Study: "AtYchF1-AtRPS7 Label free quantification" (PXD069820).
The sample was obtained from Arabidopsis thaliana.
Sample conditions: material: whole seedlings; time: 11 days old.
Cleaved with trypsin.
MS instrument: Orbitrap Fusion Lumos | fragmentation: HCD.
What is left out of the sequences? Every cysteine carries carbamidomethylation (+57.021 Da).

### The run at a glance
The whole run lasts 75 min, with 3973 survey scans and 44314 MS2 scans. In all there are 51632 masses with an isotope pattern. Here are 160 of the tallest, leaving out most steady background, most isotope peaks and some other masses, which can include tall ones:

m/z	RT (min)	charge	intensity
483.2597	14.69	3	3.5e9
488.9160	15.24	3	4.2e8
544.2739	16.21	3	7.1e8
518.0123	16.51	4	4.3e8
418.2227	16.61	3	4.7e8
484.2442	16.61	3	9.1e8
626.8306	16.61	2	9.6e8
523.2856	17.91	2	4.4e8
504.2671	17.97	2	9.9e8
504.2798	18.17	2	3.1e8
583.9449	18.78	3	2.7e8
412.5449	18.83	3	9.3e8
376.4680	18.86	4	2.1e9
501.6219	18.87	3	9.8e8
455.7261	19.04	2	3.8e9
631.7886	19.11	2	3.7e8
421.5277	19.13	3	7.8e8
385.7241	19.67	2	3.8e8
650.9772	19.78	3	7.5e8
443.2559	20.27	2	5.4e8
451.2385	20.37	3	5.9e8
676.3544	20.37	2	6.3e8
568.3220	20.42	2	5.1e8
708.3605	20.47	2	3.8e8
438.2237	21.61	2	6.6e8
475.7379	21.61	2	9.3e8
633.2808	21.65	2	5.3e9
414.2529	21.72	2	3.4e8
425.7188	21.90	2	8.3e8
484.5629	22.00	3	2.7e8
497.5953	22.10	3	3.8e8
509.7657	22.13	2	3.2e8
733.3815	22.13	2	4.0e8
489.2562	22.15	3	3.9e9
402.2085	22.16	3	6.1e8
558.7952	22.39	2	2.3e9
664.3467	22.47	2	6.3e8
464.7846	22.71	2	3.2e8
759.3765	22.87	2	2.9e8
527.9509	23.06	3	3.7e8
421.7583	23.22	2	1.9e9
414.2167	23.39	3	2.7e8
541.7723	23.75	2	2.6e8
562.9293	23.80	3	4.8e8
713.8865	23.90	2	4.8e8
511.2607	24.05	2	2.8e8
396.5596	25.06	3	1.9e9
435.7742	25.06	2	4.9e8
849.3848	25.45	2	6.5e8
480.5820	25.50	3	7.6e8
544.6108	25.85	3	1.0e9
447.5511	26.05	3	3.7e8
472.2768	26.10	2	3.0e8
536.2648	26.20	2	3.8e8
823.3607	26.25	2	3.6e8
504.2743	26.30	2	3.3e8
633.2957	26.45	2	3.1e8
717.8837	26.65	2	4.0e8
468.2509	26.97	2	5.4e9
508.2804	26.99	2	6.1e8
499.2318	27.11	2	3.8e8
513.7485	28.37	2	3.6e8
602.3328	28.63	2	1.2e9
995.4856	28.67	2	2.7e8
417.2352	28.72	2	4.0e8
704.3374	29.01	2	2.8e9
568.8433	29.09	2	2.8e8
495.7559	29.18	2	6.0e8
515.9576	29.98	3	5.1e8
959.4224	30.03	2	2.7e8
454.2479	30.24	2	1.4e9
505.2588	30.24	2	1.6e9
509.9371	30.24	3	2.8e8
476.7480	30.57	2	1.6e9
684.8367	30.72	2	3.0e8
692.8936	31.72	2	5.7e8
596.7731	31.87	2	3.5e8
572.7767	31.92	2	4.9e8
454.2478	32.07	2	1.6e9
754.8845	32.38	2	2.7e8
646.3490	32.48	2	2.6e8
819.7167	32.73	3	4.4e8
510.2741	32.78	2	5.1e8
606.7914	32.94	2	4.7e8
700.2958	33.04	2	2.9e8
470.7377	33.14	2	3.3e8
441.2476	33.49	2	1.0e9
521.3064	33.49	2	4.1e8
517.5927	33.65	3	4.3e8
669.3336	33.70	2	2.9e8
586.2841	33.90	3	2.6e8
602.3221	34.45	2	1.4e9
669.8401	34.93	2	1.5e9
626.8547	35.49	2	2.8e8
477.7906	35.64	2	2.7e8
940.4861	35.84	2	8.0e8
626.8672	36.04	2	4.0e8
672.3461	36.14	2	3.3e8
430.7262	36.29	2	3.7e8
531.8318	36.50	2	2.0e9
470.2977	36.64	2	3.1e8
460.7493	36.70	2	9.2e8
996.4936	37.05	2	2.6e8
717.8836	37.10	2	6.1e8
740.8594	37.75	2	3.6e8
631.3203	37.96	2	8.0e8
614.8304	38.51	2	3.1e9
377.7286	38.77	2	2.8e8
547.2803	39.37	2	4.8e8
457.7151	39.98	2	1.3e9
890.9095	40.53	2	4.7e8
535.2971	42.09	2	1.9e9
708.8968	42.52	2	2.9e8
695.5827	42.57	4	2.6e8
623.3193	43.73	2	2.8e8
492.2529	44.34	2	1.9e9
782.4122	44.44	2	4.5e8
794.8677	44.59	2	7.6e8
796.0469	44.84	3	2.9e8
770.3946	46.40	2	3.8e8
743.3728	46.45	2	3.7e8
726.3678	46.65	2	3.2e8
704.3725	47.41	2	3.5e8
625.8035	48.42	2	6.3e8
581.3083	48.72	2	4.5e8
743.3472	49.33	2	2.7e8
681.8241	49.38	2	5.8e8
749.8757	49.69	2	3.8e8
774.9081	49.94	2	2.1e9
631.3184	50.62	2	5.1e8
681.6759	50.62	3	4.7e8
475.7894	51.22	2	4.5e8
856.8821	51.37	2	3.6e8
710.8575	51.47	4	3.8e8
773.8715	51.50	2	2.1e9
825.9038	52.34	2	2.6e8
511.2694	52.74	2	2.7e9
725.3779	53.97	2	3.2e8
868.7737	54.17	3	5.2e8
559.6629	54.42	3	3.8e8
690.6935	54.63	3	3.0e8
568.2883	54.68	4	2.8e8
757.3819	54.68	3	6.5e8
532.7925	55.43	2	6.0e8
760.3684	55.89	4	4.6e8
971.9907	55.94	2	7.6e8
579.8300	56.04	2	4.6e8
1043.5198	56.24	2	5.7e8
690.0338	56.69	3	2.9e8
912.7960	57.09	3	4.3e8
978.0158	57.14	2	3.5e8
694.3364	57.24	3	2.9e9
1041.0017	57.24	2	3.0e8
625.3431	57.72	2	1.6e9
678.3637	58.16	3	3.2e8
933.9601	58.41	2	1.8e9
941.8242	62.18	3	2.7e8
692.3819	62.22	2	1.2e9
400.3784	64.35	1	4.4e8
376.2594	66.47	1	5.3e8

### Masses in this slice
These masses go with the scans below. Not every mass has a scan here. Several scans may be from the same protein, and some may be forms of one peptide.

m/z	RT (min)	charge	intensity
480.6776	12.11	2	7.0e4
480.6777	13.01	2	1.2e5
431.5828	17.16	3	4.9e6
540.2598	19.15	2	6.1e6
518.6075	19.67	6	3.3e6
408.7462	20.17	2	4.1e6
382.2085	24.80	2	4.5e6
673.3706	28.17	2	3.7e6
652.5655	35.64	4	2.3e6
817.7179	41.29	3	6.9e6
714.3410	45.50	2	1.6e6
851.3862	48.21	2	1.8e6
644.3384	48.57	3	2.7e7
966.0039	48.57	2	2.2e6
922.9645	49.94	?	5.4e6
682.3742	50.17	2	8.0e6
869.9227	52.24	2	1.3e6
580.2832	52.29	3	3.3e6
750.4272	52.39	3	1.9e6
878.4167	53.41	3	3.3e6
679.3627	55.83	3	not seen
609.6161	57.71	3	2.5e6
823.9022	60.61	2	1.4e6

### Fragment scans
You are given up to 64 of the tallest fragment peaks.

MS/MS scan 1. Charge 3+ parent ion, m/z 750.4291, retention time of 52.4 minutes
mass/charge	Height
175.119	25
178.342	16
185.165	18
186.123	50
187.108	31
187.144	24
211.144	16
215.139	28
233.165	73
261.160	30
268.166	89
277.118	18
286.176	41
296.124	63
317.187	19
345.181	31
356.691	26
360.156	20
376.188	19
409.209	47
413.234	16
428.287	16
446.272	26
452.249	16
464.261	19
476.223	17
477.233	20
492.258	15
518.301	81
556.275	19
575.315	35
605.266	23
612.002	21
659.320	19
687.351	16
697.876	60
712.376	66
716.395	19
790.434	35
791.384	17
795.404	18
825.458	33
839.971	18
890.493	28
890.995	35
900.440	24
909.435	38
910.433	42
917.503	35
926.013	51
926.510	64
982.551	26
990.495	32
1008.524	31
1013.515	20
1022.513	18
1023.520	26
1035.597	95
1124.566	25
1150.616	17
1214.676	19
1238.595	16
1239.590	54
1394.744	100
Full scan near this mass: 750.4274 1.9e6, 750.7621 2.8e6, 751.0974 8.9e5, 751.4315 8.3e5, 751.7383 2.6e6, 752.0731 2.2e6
Peak identities: y1+ +R 175.119; y4+ +AIS 446.272; y5+ +E 575.315; y6+ +H 712.376; y6++ 356.691; y7+ +L 825.458; y7++ 413.234; y9+ +PL 1035.597; y9++ 518.301; y10+ +D 1150.616; y12+ +PF 1394.744; y12++ 697.876; y14++ +GK 790.434; y15++ +V 839.971; y16++ +T 890.493; y17++ +A 926.013; y18++ +I 982.551; b2+ +VS 187.108; b3+ +V 286.176; b12+ 1214.676; y17-NH3++ 917.503; b3-H2O+ 268.166; int GK 186.123; int PL 211.144; int PFD 360.156; y16++ isotope 890.995; y17++ isotope 926.510
Best hit: VSVIATVGKPFDPLLHEAISR
Assignment confidence: 0.99
Source protein: GrpE protein homolog (C24_LOCUS3506, A0A5S9WM58)
Likely co-fragmented peptide: LFDTIDNLDYAAK (2+), giving b2+ 261.160; b3+ 376.188; y4+ 452.249; b4+ 477.233; y8+ 909.435; y9+ 1022.513; y11+ 1238.595

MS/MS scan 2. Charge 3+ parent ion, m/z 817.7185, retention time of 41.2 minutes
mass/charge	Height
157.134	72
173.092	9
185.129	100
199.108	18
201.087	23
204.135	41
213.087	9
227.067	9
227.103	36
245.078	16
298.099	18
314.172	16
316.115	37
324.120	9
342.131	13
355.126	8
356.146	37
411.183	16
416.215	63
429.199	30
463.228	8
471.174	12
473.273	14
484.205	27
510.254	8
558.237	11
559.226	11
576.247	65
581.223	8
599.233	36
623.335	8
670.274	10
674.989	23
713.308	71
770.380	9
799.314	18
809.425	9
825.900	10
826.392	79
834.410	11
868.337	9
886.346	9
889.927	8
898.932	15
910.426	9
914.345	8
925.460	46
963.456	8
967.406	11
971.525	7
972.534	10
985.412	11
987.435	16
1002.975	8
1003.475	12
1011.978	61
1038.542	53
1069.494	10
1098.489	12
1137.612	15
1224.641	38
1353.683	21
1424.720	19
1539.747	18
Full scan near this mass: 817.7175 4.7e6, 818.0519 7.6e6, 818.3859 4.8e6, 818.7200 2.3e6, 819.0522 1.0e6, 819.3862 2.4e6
Peak identities: y2+ +GK 204.135; y4+ +PD 416.215; y5+ +C 576.247; y6+ +H 713.308; y7+ +L 826.392; y8+ +V 925.460; y9+ +L 1038.542; y10+ +V 1137.612; y11+ +S 1224.641; y12+ +E 1353.683; y13+ +A 1424.720; y14+ +D 1539.747; y14++ 770.380; y15++ +Q 834.410; y16++ +E 898.932; y17++ +E 963.456; y18++ +P 1011.978; y19++ +D 1069.494; b2+ +IA 185.129; b3+ +E 314.172; b4+ +D 429.199; y5-H2O+ 558.237; y5-NH3+ 559.226; y15-NH3++ 825.900; y16-H2O++ 889.927; y18-H2O++ 1002.975; y18-NH3++ 1003.475; a2+ 157.134; int AE-CO 173.092; int PE-CO 199.108; int AE 201.087; int DP 213.087; int ED-H2O 227.067; int PE 227.103; int ED 245.078; int HC 298.099; int AED 316.115; int EDP-H2O 324.120; int EDP 342.131; int PEE 356.146; int LHC 411.183; int EDPE 471.174; int PEEQ 484.205; int VLHC 510.254; int PEEQD 599.233; int PEEQDA 670.274
Best hit: IAEDPEEQDAESVLVLHCPDGK
Assignment confidence: 0.99
Source protein: Eukaryotic translation initiation factor 3 subunit I (TIF3I1, Q38884)

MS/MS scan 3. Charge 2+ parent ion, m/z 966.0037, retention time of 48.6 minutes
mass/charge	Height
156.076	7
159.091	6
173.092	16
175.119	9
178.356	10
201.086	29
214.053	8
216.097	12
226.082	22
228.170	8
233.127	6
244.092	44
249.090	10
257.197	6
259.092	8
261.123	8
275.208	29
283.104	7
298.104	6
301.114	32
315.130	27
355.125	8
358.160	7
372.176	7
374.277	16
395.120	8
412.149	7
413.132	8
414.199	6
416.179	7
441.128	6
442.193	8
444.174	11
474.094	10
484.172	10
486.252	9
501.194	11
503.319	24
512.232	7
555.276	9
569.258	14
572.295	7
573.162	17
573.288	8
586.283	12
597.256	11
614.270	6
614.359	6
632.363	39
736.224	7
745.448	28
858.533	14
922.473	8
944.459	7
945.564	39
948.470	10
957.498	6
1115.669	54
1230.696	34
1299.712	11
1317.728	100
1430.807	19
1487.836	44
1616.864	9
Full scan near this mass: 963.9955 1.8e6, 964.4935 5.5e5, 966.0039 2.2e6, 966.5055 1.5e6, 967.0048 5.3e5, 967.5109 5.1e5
Peak identities: y2+ +KK 275.208; y3+ +V 374.277; y4+ +E 503.319; y5+ +E 632.363; y6+ +I 745.448; y7+ +L 858.533; y8+ +S 945.564; y10+ +GL 1115.669; y11+ +D 1230.696; y12+ +S 1317.728; y13+ +L 1430.807; y14+ +G 1487.836; y15+ +E 1616.864; b2+ +AE 201.086; b3+ +N 315.130; b4+ +E 444.174; b5+ +G 501.194; y2-H2O+ 257.197; y5-H2O+ 614.359; y12-H2O+ 1299.712; b3-NH3+ 298.104; b5-NH3+ 484.172; b6-NH3+ 597.256; a2+ 173.092; a4+ 416.179; precursor-NH3++ 957.498; int EN-CO 216.097; int EN-H2O 226.082; int VK 228.170; int EN 244.092; int EE 259.092; int NEG-H2O 283.104; int NEG 301.114; int EEV 358.160; int IEE 372.176; int NEGL 414.199
Best hit: AENEGLSDGLSLIEEVKK
Assignment confidence: 0.99
Source protein: Thylakoid lumenal 29 kDa protein, chloroplastic (TL29, P82281)

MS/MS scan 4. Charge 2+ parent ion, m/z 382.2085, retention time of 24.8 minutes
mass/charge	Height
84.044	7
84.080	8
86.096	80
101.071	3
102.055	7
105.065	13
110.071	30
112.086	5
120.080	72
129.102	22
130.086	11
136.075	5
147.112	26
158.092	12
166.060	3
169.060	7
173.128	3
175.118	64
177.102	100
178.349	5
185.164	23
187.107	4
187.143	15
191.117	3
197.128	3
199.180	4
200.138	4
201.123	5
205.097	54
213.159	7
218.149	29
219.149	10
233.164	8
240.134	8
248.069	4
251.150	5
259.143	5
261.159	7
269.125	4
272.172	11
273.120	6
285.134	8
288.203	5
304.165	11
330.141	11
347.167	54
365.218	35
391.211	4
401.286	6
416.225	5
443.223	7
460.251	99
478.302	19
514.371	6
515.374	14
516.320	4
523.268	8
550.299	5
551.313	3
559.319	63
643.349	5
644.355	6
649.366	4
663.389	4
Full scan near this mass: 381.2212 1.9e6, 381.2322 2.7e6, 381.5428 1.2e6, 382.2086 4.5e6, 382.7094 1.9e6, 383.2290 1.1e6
Peak identities: y1+ +R 175.118; y3+ +GD 347.167; y4+ +L 460.251; y5+ +V 559.319; b2+ +GF 205.097; b3+ +V 304.165; y1-NH3+ 158.092; y2-NH3+ 273.120; y3-NH3+ 330.141; y4-NH3+ 443.223; a2+ 177.102; int VL-CO 185.164; int VL 213.159; imm(L/I) 86.096; imm(R-NH3) 112.086; imm(F) 120.080
Best hit: GFVLGDR
Assignment confidence: 0.85
Source protein: GrpE protein homolog (C24_LOCUS3506, A0A5S9WM58)

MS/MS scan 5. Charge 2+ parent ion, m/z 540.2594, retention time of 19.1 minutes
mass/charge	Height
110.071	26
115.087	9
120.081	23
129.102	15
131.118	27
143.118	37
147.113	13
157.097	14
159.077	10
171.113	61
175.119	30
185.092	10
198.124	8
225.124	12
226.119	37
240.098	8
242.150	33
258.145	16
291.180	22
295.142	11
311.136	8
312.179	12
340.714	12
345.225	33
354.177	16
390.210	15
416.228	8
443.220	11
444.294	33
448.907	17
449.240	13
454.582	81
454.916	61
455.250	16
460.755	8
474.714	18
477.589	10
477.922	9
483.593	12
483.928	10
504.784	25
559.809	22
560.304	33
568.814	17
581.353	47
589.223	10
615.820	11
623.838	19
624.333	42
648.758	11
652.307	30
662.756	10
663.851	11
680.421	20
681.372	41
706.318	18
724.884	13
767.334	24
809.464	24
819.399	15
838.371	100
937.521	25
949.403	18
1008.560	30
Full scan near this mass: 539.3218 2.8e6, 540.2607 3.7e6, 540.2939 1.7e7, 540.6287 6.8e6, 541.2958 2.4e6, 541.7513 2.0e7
Peak identities: y1+ +R 175.119; y3+ +NT 390.210; y5+ +FD 652.307; y6+ +D 767.334; y7+ +A 838.371; b2+ +LQ 242.150; y8-NH3+ 949.403; y8-H2O++ 474.714; b2-NH3+ 225.124; imm(F) 120.081
Best hit: LQADFDNTR
Assignment confidence: 0.99
Source protein: GrpE protein homolog (C24_LOCUS3506, A0A5S9WM58)
Likely co-fragmented peptide: VASPQQAQEVHVAVR (3+), giving b2+ 171.113; b3+ 258.145; y3+ 345.225; y4+ 444.294; y5+ 581.353; y6+ 680.421; y7+ 809.464; y8+ 937.521; y9+ 1008.560

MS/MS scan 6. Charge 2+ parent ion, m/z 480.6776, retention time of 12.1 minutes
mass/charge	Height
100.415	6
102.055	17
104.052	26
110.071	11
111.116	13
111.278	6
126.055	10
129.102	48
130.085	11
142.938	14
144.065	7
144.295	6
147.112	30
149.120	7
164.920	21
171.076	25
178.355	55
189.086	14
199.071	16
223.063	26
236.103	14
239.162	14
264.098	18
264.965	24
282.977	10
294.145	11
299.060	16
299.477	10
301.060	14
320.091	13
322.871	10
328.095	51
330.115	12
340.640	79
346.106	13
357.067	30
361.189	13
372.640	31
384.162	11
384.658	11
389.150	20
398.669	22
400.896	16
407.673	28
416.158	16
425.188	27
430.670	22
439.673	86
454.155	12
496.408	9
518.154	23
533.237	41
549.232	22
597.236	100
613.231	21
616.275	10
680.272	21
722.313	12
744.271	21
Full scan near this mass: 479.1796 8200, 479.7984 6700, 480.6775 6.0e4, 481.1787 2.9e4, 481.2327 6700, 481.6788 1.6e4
Peak identities: y1+ +K 147.112; y2+ +M[Oxidation] 294.145; y3+ +M 425.188; y5+ +GD 597.236; y6+ +M[Oxidation] 744.271; y6++ 372.640; y7++ +S 416.158; y1-H2O+ 129.102; y1-NH3+ 130.085; y3-CH4SO+ 361.189; y5-CH4SO+ 533.237; y6-CH4SO+ 680.272; y6-CH4SO++ 340.640; b2-H2O+ 199.071; b3-H2O+ 346.106; b5-H2O+ 518.154; a1+ 102.055; a2+ 189.086; int M[Oxidation]GD 320.091; imm(M) 104.052
Best hit: ESM[Oxidation]GDMM[Oxidation]K
Assignment confidence: 0.90
Close rivals: ESM[Oxidation]GDM[Oxidation]MK, probability 0.05
Source protein: V-type proton ATPase subunit D (VHA-D, Q9XGM1)

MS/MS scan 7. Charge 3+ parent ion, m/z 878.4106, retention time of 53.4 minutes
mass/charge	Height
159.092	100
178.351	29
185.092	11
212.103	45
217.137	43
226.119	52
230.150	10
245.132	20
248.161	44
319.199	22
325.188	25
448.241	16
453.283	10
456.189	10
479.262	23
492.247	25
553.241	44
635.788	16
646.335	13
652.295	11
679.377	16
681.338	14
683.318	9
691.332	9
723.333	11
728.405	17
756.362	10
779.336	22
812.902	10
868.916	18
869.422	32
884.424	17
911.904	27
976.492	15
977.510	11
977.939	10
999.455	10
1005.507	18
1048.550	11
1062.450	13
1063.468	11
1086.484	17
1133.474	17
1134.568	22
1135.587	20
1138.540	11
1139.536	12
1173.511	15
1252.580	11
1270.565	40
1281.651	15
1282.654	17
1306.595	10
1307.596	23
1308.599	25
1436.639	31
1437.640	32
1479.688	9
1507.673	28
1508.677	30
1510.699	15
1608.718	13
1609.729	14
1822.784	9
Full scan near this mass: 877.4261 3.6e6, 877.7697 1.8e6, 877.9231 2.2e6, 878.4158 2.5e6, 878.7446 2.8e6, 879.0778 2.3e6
Peak identities: y4+ 492.247; y8+ 884.424; y9+ +D 999.455; y10+ +S 1086.484; y11+ +S 1173.511; y12+ +P 1270.565; y12++ 635.788; y17+ 1822.784; y17++ 911.904; b4+ 456.189; b6+ +NI 683.318; b9+ +KPP 1005.507; y12-H2O+ 1252.580; int PNI 325.188; int PNIK 453.283; int PPGWD 553.241; imm(W) 159.092
Best hit: GDWPNIKPPGWDPSSDTGPHPQFT
Assignment confidence: 0.90
Source protein: Probable inactive shikimate kinase like 2, chloroplastic (SKL2, O82290)
Likely co-fragmented peptide: MLEEIEREFEEATK (2+), giving b2+ 245.132; y2+ 248.161; y3+ 319.199; y4+ 448.241; y9+ 1138.540; b10+ 1306.595

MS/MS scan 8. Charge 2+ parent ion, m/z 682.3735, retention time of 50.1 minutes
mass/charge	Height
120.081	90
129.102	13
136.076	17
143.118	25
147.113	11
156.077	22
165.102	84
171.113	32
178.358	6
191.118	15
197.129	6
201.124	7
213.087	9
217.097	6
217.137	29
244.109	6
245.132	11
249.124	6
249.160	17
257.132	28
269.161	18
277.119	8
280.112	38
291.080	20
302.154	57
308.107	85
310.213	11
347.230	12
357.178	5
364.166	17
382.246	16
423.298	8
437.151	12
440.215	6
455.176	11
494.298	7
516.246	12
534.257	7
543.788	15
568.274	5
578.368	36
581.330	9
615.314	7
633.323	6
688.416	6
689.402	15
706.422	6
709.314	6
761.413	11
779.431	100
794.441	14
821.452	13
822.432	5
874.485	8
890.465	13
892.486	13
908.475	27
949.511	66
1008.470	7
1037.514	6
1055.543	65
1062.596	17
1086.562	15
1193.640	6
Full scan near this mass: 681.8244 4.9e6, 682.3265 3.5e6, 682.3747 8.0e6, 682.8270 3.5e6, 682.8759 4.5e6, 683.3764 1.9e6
Peak identities: y7+ 892.486; y8+ +G 949.511; y9+ +L 1062.596; y10+ +M 1193.640; b2+ +GL 171.113; b3+ +M 302.154; y7-H2O+ 874.485; a2+ 143.118; imm(F) 120.081
Best hit: GLMLGVEFVKDR
Assignment confidence: 0.90
Source protein: Alanine--glyoxylate aminotransferase 2 homolog 3, mitochondrial (At3g08860, Q9SR86)
Likely co-fragmented peptide: FCFEPTSFTVK (2+), giving y1+ 147.113; b2+ 308.107; y3+ 347.230; b3+ 455.176; y4+ 494.298; y5+ 581.330; y7+ 779.431; y8+ 908.475; y9+ 1055.543

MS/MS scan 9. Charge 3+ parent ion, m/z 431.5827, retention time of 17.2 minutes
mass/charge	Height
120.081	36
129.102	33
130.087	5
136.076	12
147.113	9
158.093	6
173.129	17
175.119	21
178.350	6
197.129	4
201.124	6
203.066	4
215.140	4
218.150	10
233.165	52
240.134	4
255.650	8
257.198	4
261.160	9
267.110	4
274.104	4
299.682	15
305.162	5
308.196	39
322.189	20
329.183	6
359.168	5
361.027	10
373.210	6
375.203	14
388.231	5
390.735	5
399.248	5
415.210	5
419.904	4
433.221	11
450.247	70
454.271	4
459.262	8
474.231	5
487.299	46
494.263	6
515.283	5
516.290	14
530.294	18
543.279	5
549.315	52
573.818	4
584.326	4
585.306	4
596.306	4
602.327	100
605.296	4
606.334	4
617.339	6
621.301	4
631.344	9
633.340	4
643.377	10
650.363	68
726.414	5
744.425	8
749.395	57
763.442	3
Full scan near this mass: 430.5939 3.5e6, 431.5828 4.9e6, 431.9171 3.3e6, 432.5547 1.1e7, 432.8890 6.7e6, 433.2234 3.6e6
Peak identities: y1+ +R 175.119; y2+ +F 322.189; y3+ +Q 450.247; y4+ +V 549.315; y5+ +T 650.363; y6+ +L 763.442; b2+ +KK 257.198; b2++ 129.102; b4+ +SD 459.262; b5+ +A 530.294; b6+ +L 643.377; b7+ +T 744.425; y1-NH3+ 158.093; y2-NH3+ 305.162; y3-NH3+ 433.221; y5-NH3+ 633.340; y10-H2O++ 573.818; b7-H2O+ 726.414; int TV-CO 173.129; int LT-H2O 197.129; int TV 201.124; int SD 203.066; int LT 215.140; int SDA 274.104; int TVQ 329.183; int VQF 375.203; imm(F) 120.081
Best hit: KKSDALTVQFR
Assignment confidence: 0.99
Source protein: V-type proton ATPase subunit D (VHA-D, Q9XGM1)

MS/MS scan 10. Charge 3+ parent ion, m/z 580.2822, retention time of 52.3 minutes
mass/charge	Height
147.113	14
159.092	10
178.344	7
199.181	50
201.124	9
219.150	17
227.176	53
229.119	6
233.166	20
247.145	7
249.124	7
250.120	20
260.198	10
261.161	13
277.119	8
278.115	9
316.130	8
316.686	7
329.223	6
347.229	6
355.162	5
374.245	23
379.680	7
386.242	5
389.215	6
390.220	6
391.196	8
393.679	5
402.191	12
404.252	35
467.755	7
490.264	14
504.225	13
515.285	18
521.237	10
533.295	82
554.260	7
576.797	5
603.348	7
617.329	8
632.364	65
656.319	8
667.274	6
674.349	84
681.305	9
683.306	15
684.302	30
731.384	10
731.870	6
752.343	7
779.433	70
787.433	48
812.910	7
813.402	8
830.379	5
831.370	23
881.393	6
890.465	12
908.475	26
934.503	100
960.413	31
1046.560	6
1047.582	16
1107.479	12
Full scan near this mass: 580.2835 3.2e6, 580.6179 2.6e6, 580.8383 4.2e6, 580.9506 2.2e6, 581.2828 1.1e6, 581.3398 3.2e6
Peak identities: y1+ +K 147.113; y2+ +I 260.198; y3+ +S 347.229; y4+ +G 404.252; y5+ +E 533.295; y6+ +V 632.364; y6++ 316.686; y7+ +F 779.433; y7++ 390.220; y8+ +E 908.475; b2+ +NY 278.115; b4+ +KD 521.237; b5+ +Y 684.302; b6+ +F 831.370; b7+ +E 960.413; b8+ +F 1107.479; y3-H2O+ 329.223; y4-H2O+ 386.242; y5-H2O+ 515.285; y8-H2O+ 890.465; b5-NH3+ 667.274; a2+ 250.120; int SI 201.124; int FV-CO 219.150; int VE 229.119; int FV 247.145; int FE-CO 249.124; int FE 277.119; int KDYF 554.260
Best hit: NYKDYFEFVEGSIK
Assignment confidence: 0.99
Source protein: hypothetical protein (AT9943_LOCUS3490, A0A7G2DWK4)

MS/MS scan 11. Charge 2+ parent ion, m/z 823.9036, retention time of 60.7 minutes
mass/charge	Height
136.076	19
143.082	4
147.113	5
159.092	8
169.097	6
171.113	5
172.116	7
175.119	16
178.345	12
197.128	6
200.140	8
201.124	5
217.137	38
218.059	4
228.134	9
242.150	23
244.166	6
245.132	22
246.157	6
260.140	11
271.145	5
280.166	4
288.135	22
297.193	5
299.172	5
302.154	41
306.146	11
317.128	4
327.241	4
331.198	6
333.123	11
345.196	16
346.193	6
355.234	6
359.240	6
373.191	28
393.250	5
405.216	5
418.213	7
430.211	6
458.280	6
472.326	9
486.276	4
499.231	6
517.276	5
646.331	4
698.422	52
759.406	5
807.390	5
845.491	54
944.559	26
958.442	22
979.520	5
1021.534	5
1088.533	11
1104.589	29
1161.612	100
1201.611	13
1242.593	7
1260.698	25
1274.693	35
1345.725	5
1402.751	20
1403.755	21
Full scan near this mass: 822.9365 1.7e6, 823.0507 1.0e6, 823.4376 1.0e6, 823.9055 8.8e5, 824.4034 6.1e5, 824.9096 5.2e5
Peak identities: y1+ +K 147.113; y2+ +P 244.166; y3+ +S 331.198; y4+ +W 517.276; y6+ +LE 759.406; y9+ +DDV 1088.533; y10+ +I 1201.611; b3+ +MSN 333.123; imm(W) 159.092
Best hit: MSNIIDDVLEWSPK
Assignment confidence: 0.90
Source protein: Translocation protein SEC62 (At3g20920, A0A654F964)

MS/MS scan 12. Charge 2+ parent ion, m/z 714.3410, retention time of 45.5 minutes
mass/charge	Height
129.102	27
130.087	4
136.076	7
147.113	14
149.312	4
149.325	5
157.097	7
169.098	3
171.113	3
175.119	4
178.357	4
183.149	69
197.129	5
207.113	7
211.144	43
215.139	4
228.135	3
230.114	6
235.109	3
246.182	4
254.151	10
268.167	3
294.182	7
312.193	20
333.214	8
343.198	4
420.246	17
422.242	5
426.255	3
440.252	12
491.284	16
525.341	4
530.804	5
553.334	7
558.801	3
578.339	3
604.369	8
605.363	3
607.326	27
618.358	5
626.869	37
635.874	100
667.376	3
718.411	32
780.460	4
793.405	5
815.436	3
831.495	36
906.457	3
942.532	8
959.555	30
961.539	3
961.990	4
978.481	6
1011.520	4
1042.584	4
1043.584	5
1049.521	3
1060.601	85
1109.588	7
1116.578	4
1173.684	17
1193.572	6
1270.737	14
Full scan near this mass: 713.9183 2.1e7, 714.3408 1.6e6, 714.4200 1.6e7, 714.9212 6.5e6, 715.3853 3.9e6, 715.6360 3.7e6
Peak identities: y1+ +R 175.119; y5+ 607.326; y6+ +W 793.405; y8+ +GQ 978.481; y9+ +A 1049.521; y11+ +GS 1193.572; b2+ +AY 235.109; a2+ 207.113; imm(Y) 136.076
Best hit: AYGSAGQWGLFDR
Assignment confidence: 0.40
Source protein: Thylakoid lumenal 29 kDa protein, chloroplastic (TL29, P82281), if the peptide is right

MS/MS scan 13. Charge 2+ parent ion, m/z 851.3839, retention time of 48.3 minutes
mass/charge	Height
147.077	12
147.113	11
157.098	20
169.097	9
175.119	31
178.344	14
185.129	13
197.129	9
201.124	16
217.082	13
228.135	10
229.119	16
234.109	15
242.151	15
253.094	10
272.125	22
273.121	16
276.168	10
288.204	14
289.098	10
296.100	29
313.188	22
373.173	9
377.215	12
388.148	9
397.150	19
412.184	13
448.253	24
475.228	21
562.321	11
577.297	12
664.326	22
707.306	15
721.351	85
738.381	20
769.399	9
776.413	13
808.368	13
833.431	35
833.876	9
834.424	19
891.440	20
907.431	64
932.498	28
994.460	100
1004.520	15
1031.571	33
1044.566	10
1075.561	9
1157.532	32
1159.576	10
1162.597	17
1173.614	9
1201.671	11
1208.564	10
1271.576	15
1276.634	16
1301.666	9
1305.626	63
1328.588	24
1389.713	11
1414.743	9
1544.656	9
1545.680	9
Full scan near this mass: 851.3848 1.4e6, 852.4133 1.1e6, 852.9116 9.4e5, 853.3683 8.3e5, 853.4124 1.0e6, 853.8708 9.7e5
Peak identities: y1+ +R 175.119; y4+ +NGE 475.228; y7+ +FAD 808.368; y10+ +TLW 1208.564; y11+ +P 1305.626; b2+ +[Carbamyl]-DH 296.100; b3+ +T 397.150
Best hit: [Carbamyl]-DHTPTLWFADNGER
Assignment confidence: 0.30
Source protein: Eukaryotic translation initiation factor 3 subunit I (TIF3I1, Q38884), if the peptide is right

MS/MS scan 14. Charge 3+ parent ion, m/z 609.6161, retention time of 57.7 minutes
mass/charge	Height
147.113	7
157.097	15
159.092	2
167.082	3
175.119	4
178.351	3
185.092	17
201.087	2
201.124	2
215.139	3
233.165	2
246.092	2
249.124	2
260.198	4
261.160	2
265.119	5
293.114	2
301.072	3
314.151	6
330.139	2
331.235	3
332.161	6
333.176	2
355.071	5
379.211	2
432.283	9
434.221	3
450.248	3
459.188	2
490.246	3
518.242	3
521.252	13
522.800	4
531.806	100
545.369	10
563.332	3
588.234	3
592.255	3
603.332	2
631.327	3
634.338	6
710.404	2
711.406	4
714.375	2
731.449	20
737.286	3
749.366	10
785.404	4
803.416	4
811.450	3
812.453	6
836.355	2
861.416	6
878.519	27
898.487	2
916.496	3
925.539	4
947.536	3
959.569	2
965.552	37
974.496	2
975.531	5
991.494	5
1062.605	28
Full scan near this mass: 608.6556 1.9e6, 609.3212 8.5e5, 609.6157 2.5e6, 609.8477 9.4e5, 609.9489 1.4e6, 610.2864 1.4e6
Peak identities: y1+ +R 175.119; y3+ +MQ 434.221; y4+ +S 521.252; y5+ +I 634.338; y6+ +D 749.366; y8+ +LE 991.494; b6+ 737.286; b7+ +V 836.355; b4-H2O+ 459.188; b5-H2O+ 588.234; a2+ 249.124
Best hit: EFAEEMVLEDISMQR
Assignment confidence: 0.90
Source protein: V-type proton ATPase subunit D (VHA-D, Q9XGM1)
Likely co-fragmented peptide: GVPSFWLTALK (2+), giving y1+ 147.113; b2+ 157.097; y2+ 260.198; y3+ 331.235; y4+ 432.283; y5+ 545.369; y6+ 731.449; y7+ 878.519; y8+ 965.552; y9+ 1062.605

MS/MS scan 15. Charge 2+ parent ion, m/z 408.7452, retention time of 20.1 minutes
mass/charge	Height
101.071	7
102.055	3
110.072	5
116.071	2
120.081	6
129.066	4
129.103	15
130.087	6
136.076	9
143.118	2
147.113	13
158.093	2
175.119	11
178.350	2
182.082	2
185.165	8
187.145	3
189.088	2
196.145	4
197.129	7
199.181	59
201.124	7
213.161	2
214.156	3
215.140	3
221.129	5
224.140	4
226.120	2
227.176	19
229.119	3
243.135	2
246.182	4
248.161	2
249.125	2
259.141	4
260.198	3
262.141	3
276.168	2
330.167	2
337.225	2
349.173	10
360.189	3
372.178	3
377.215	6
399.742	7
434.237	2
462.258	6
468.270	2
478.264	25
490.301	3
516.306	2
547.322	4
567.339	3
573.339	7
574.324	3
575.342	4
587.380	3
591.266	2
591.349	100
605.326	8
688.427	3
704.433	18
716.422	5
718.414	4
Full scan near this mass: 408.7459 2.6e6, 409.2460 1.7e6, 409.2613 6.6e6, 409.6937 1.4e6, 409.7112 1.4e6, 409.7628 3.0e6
Peak identities: y1+ +K 147.113; y2+ +D 262.141; y3+ +S 349.173; y4+ +I 462.258; y5+ +I 575.342; y6+ +L 688.427; y1-H2O+ 129.103; y1-NH3+ 130.087; b2-H2O+ 224.140; b3-H2O+ 337.225; a1+ 101.071; a2+ 214.156; precursor-H2O++ 399.742
Best hit: QLIISDK
Assignment confidence: 0.90
Source protein: Probable inactive shikimate kinase like 2, chloroplastic (SKL2, O82290) (or a close relative)

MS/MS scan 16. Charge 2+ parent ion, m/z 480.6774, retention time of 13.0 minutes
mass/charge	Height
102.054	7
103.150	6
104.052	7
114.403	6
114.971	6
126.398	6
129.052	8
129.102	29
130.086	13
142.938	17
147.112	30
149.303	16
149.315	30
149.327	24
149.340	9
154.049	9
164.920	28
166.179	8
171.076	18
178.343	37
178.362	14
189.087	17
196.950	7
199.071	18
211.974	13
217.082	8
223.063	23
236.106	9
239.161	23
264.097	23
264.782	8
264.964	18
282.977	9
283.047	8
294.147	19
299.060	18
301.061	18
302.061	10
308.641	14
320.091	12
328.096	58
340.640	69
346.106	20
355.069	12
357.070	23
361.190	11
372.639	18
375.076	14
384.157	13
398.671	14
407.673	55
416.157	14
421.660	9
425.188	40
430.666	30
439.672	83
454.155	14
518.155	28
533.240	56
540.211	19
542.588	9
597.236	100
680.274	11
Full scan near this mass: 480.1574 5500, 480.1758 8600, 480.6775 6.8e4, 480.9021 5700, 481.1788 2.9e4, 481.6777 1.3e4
Same precursor as scan 6. The peaks in common include scan 6's y1+, y2+, y3+, y5+, y6++ and y7++.
Peak identities: y1+ +K 147.112; y2+ +M[Oxidation] 294.147; y3+ +M 425.188; y4+ +D 540.211; y5+ +G 597.236; y6++ +M[Oxidation] 372.639; y7++ +S 416.157; b2+ +ES 217.082; y1-H2O+ 129.102; y1-NH3+ 130.086; y3-CH4SO+ 361.190; y5-CH4SO+ 533.240; y6-CH4SO+ 680.274; y6-CH4SO++ 340.640; y7-CH4SO++ 384.157; b2-H2O+ 199.071; b3-H2O+ 346.106; b5-H2O+ 518.155; a1+ 102.054; a2+ 189.087; int M[Oxidation]GD 320.091; imm(M) 104.052
Best hit: ESM[Oxidation]GDMM[Oxidation]K
Assignment confidence: 0.95
Source protein: V-type proton ATPase subunit D (VHA-D, Q9XGM1)

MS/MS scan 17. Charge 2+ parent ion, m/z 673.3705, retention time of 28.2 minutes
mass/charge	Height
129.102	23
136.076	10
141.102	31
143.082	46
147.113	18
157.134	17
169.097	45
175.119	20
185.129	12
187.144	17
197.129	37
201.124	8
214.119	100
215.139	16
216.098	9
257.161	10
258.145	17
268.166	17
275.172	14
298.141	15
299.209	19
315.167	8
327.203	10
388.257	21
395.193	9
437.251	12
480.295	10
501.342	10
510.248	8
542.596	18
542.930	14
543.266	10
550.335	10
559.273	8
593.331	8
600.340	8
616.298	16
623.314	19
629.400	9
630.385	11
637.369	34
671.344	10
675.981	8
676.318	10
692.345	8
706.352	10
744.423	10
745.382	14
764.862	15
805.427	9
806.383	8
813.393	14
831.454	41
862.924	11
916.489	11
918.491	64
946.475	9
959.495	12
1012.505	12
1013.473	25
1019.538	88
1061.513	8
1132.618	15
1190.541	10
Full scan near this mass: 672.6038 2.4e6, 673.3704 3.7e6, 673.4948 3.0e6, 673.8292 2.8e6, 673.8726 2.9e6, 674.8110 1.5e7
Peak identities: y1+ +K 147.113; y2+ +Q 275.172; y3+ +L 388.257; y4+ +L 501.342; y5+ +Q 629.400; y6+ +D 744.423; y7+ +S 831.454; y8+ +S 918.491; y9+ +T 1019.538; y10+ +L 1132.618; b2+ +AA 143.082; b3+ +A 214.119; b4+ +L 327.203; y1-H2O+ 129.102; y2-H2O+ 257.161; y2-NH3+ 258.145; y11-H2O++ 593.331; a4+ 299.209; int AL-CO 157.134; int AL 185.129; int LT-CO 187.144; int LT-H2O 197.129; int LT 215.139
Best hit: AAALTSSDQLLQK
Assignment confidence: 0.99
Source protein: hypothetical protein (AT9943_LOCUS3490, A0A7G2DWK4)

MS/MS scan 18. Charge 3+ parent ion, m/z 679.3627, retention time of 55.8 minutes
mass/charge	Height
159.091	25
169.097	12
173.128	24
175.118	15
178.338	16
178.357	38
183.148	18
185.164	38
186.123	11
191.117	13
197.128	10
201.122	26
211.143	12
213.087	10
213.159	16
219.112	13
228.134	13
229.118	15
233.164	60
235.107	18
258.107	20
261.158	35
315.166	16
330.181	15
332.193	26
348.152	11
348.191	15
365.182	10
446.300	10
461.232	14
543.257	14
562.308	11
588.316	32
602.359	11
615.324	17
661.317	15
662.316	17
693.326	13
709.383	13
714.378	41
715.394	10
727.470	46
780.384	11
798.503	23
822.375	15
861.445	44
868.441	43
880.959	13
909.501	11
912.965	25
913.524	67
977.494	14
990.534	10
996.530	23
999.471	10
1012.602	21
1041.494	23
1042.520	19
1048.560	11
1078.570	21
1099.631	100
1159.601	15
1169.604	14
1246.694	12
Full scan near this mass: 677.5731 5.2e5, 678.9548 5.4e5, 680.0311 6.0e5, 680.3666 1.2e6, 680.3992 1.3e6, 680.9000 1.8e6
Peak identities: y8+ 868.441; y10+ +PL 1078.570; y11++ +P 588.316; b6+ 714.378; b7+ +F 861.445
Best hit: SRLEIDFPPLPSSISSYK
Assignment confidence: 0.60
Source protein: Protein LPA3 (LPA3, Q8H0W0), if the peptide is right

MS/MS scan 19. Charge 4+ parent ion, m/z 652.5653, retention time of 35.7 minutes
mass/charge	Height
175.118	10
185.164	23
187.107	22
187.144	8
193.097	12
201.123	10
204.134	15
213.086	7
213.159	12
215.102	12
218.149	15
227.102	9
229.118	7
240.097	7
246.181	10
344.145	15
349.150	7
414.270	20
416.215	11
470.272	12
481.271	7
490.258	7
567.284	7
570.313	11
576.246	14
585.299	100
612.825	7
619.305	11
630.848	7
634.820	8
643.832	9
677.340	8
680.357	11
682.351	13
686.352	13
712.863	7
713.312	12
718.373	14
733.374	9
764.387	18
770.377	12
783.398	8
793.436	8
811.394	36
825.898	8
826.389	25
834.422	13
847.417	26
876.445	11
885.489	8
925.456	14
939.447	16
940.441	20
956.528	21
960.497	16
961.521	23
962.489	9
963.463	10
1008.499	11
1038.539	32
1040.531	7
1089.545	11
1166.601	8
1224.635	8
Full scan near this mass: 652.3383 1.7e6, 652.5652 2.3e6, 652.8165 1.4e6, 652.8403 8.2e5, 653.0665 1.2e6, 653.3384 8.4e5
Relative to scan 2, the neutral mass is about 156.10 Da heavier. Shared peaks include scan 2's y2+, y4+, y5+, y7+, y8+, y9+, y11+ and y14++. Shifted by that mass: that scan's b3+ to 470.272 (b4+ here), b4+ to 585.299 (b5+ here).
Peak identities: y2+ +GK 204.134; y4+ +PD 416.215; y5+ +C 576.246; y7+ +LH 826.389; y8+ +V 925.456; y9+ +L 1038.539; y11+ +SV 1224.635; y11++ 612.825; y12++ +E 677.340; y13++ +A 712.863; y14++ +D 770.377; b4+ 470.272; b5+ +D 585.299; b6+ +P 682.351; b7+ +E 811.394; b8+ +E 940.441; y2-NH3+ 187.107; y15-NH3++ 825.898; b5-H2O+ 567.284; a7+ 783.398; int VL-CO 185.164; int DP 213.086; int VL 213.159; int PE 227.102
Best hit: RIAEDPEEQDAESVLVLHCPDGK
Assignment confidence: 0.99
Source protein: Eukaryotic translation initiation factor 3 subunit I (TIF3I1, Q38884)

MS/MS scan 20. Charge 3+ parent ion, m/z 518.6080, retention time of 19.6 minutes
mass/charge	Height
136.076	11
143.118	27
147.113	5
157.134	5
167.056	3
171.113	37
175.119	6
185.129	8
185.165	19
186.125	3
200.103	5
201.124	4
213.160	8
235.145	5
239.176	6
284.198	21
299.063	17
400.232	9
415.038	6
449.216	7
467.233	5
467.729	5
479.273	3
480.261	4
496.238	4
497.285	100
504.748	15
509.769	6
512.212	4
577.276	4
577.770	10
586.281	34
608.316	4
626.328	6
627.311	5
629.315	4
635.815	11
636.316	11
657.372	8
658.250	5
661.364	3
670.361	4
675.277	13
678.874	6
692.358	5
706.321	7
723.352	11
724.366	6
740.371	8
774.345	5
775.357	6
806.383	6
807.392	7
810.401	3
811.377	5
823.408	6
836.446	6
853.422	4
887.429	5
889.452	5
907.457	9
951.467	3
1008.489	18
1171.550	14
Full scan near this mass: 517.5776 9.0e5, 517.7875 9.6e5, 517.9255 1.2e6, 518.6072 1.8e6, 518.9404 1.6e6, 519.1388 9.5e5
Peak identities: no assignments
Best hit: unassigned

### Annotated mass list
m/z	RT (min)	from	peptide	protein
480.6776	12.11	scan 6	ESM[Oxidation]GDMM[Oxidation]K (site uncertain)	VHA-D
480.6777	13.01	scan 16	ESM[Oxidation]GDMM[Oxidation]K	VHA-D
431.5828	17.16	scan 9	KKSDALTVQFR	VHA-D
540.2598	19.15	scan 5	LQADFDNTR	GrpE protein homolog (A0A5S9WM58)
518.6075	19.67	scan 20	not assigned	-
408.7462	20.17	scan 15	QLIISDK	SKL2 (or a close relative)
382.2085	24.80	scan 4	GFVLGDR	GrpE protein homolog (A0A5S9WM58)
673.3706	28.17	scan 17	AAALTSSDQLLQK	hypothetical protein (A0A7G2DWK4)
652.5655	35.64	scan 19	RIAEDPEEQDAESVLVLHCPDGK	TIF3I1
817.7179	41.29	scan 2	IAEDPEEQDAESVLVLHCPDGK	TIF3I1
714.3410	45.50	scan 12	AYGSAGQWGLFDR (only a guess)	TL29, if the peptide is right
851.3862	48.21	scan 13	[Carbamyl]-DHTPTLWFADNGER (only a guess)	TIF3I1, if the peptide is right
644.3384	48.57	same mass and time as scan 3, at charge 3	AENEGLSDGLSLIEEVKK	TL29
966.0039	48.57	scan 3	AENEGLSDGLSLIEEVKK	TL29
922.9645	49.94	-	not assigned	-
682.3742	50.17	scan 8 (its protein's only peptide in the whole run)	GLMLGVEFVKDR	At3g08860 (rests on one peptide)
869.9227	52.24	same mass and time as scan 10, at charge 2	NYKDYFEFVEGSIK	hypothetical protein (A0A7G2DWK4)
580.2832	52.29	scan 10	NYKDYFEFVEGSIK	hypothetical protein (A0A7G2DWK4)
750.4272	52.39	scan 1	VSVIATVGKPFDPLLHEAISR	GrpE protein homolog (A0A5S9WM58)
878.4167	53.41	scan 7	GDWPNIKPPGWDPSSDTGPHPQFT	SKL2
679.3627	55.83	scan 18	SRLEIDFPPLPSSISSYK (uncertain)	LPA3, if the peptide is right
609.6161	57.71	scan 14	EFAEEMVLEDISMQR	VHA-D
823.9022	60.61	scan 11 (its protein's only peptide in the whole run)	MSNIIDDVLEWSPK	Translocation protein SEC62 (A0A654F964) (rests on one peptide)

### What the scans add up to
- Scans 1, 4 and 5: 3 peptides of GrpE protein homolog (C24_LOCUS3506, A0A5S9WM58). These scans cover residues 132-140, 206-226 and 244-250 of its 279 residues.
- Scans 2 and 19: 2 peptides of Eukaryotic translation initiation factor 3 subunit I (TIF3I1, Q38884). These scans cover residues 126-148 of its 328 residues. Scan 13 may belong here too.
- Scans 6, 9, 14 and 16: 3 peptides of V-type proton ATPase subunit D (VHA-D, Q9XGM1). These scans cover residues 36-46, 57-64 and 224-238 of its 261 residues.
- Scans 7 and 15: 2 peptides of Probable inactive shikimate kinase like 2, chloroplastic (SKL2, O82290). These scans cover residues 342-348 and 364-387 of its 387 residues. 1 of the peptides could also come from a close relative.
- Scans 10 and 17: 2 peptides of hypothetical protein (AT9943_LOCUS3490, A0A7G2DWK4). These scans cover residues 58-70 and 94-107 of its 135 residues.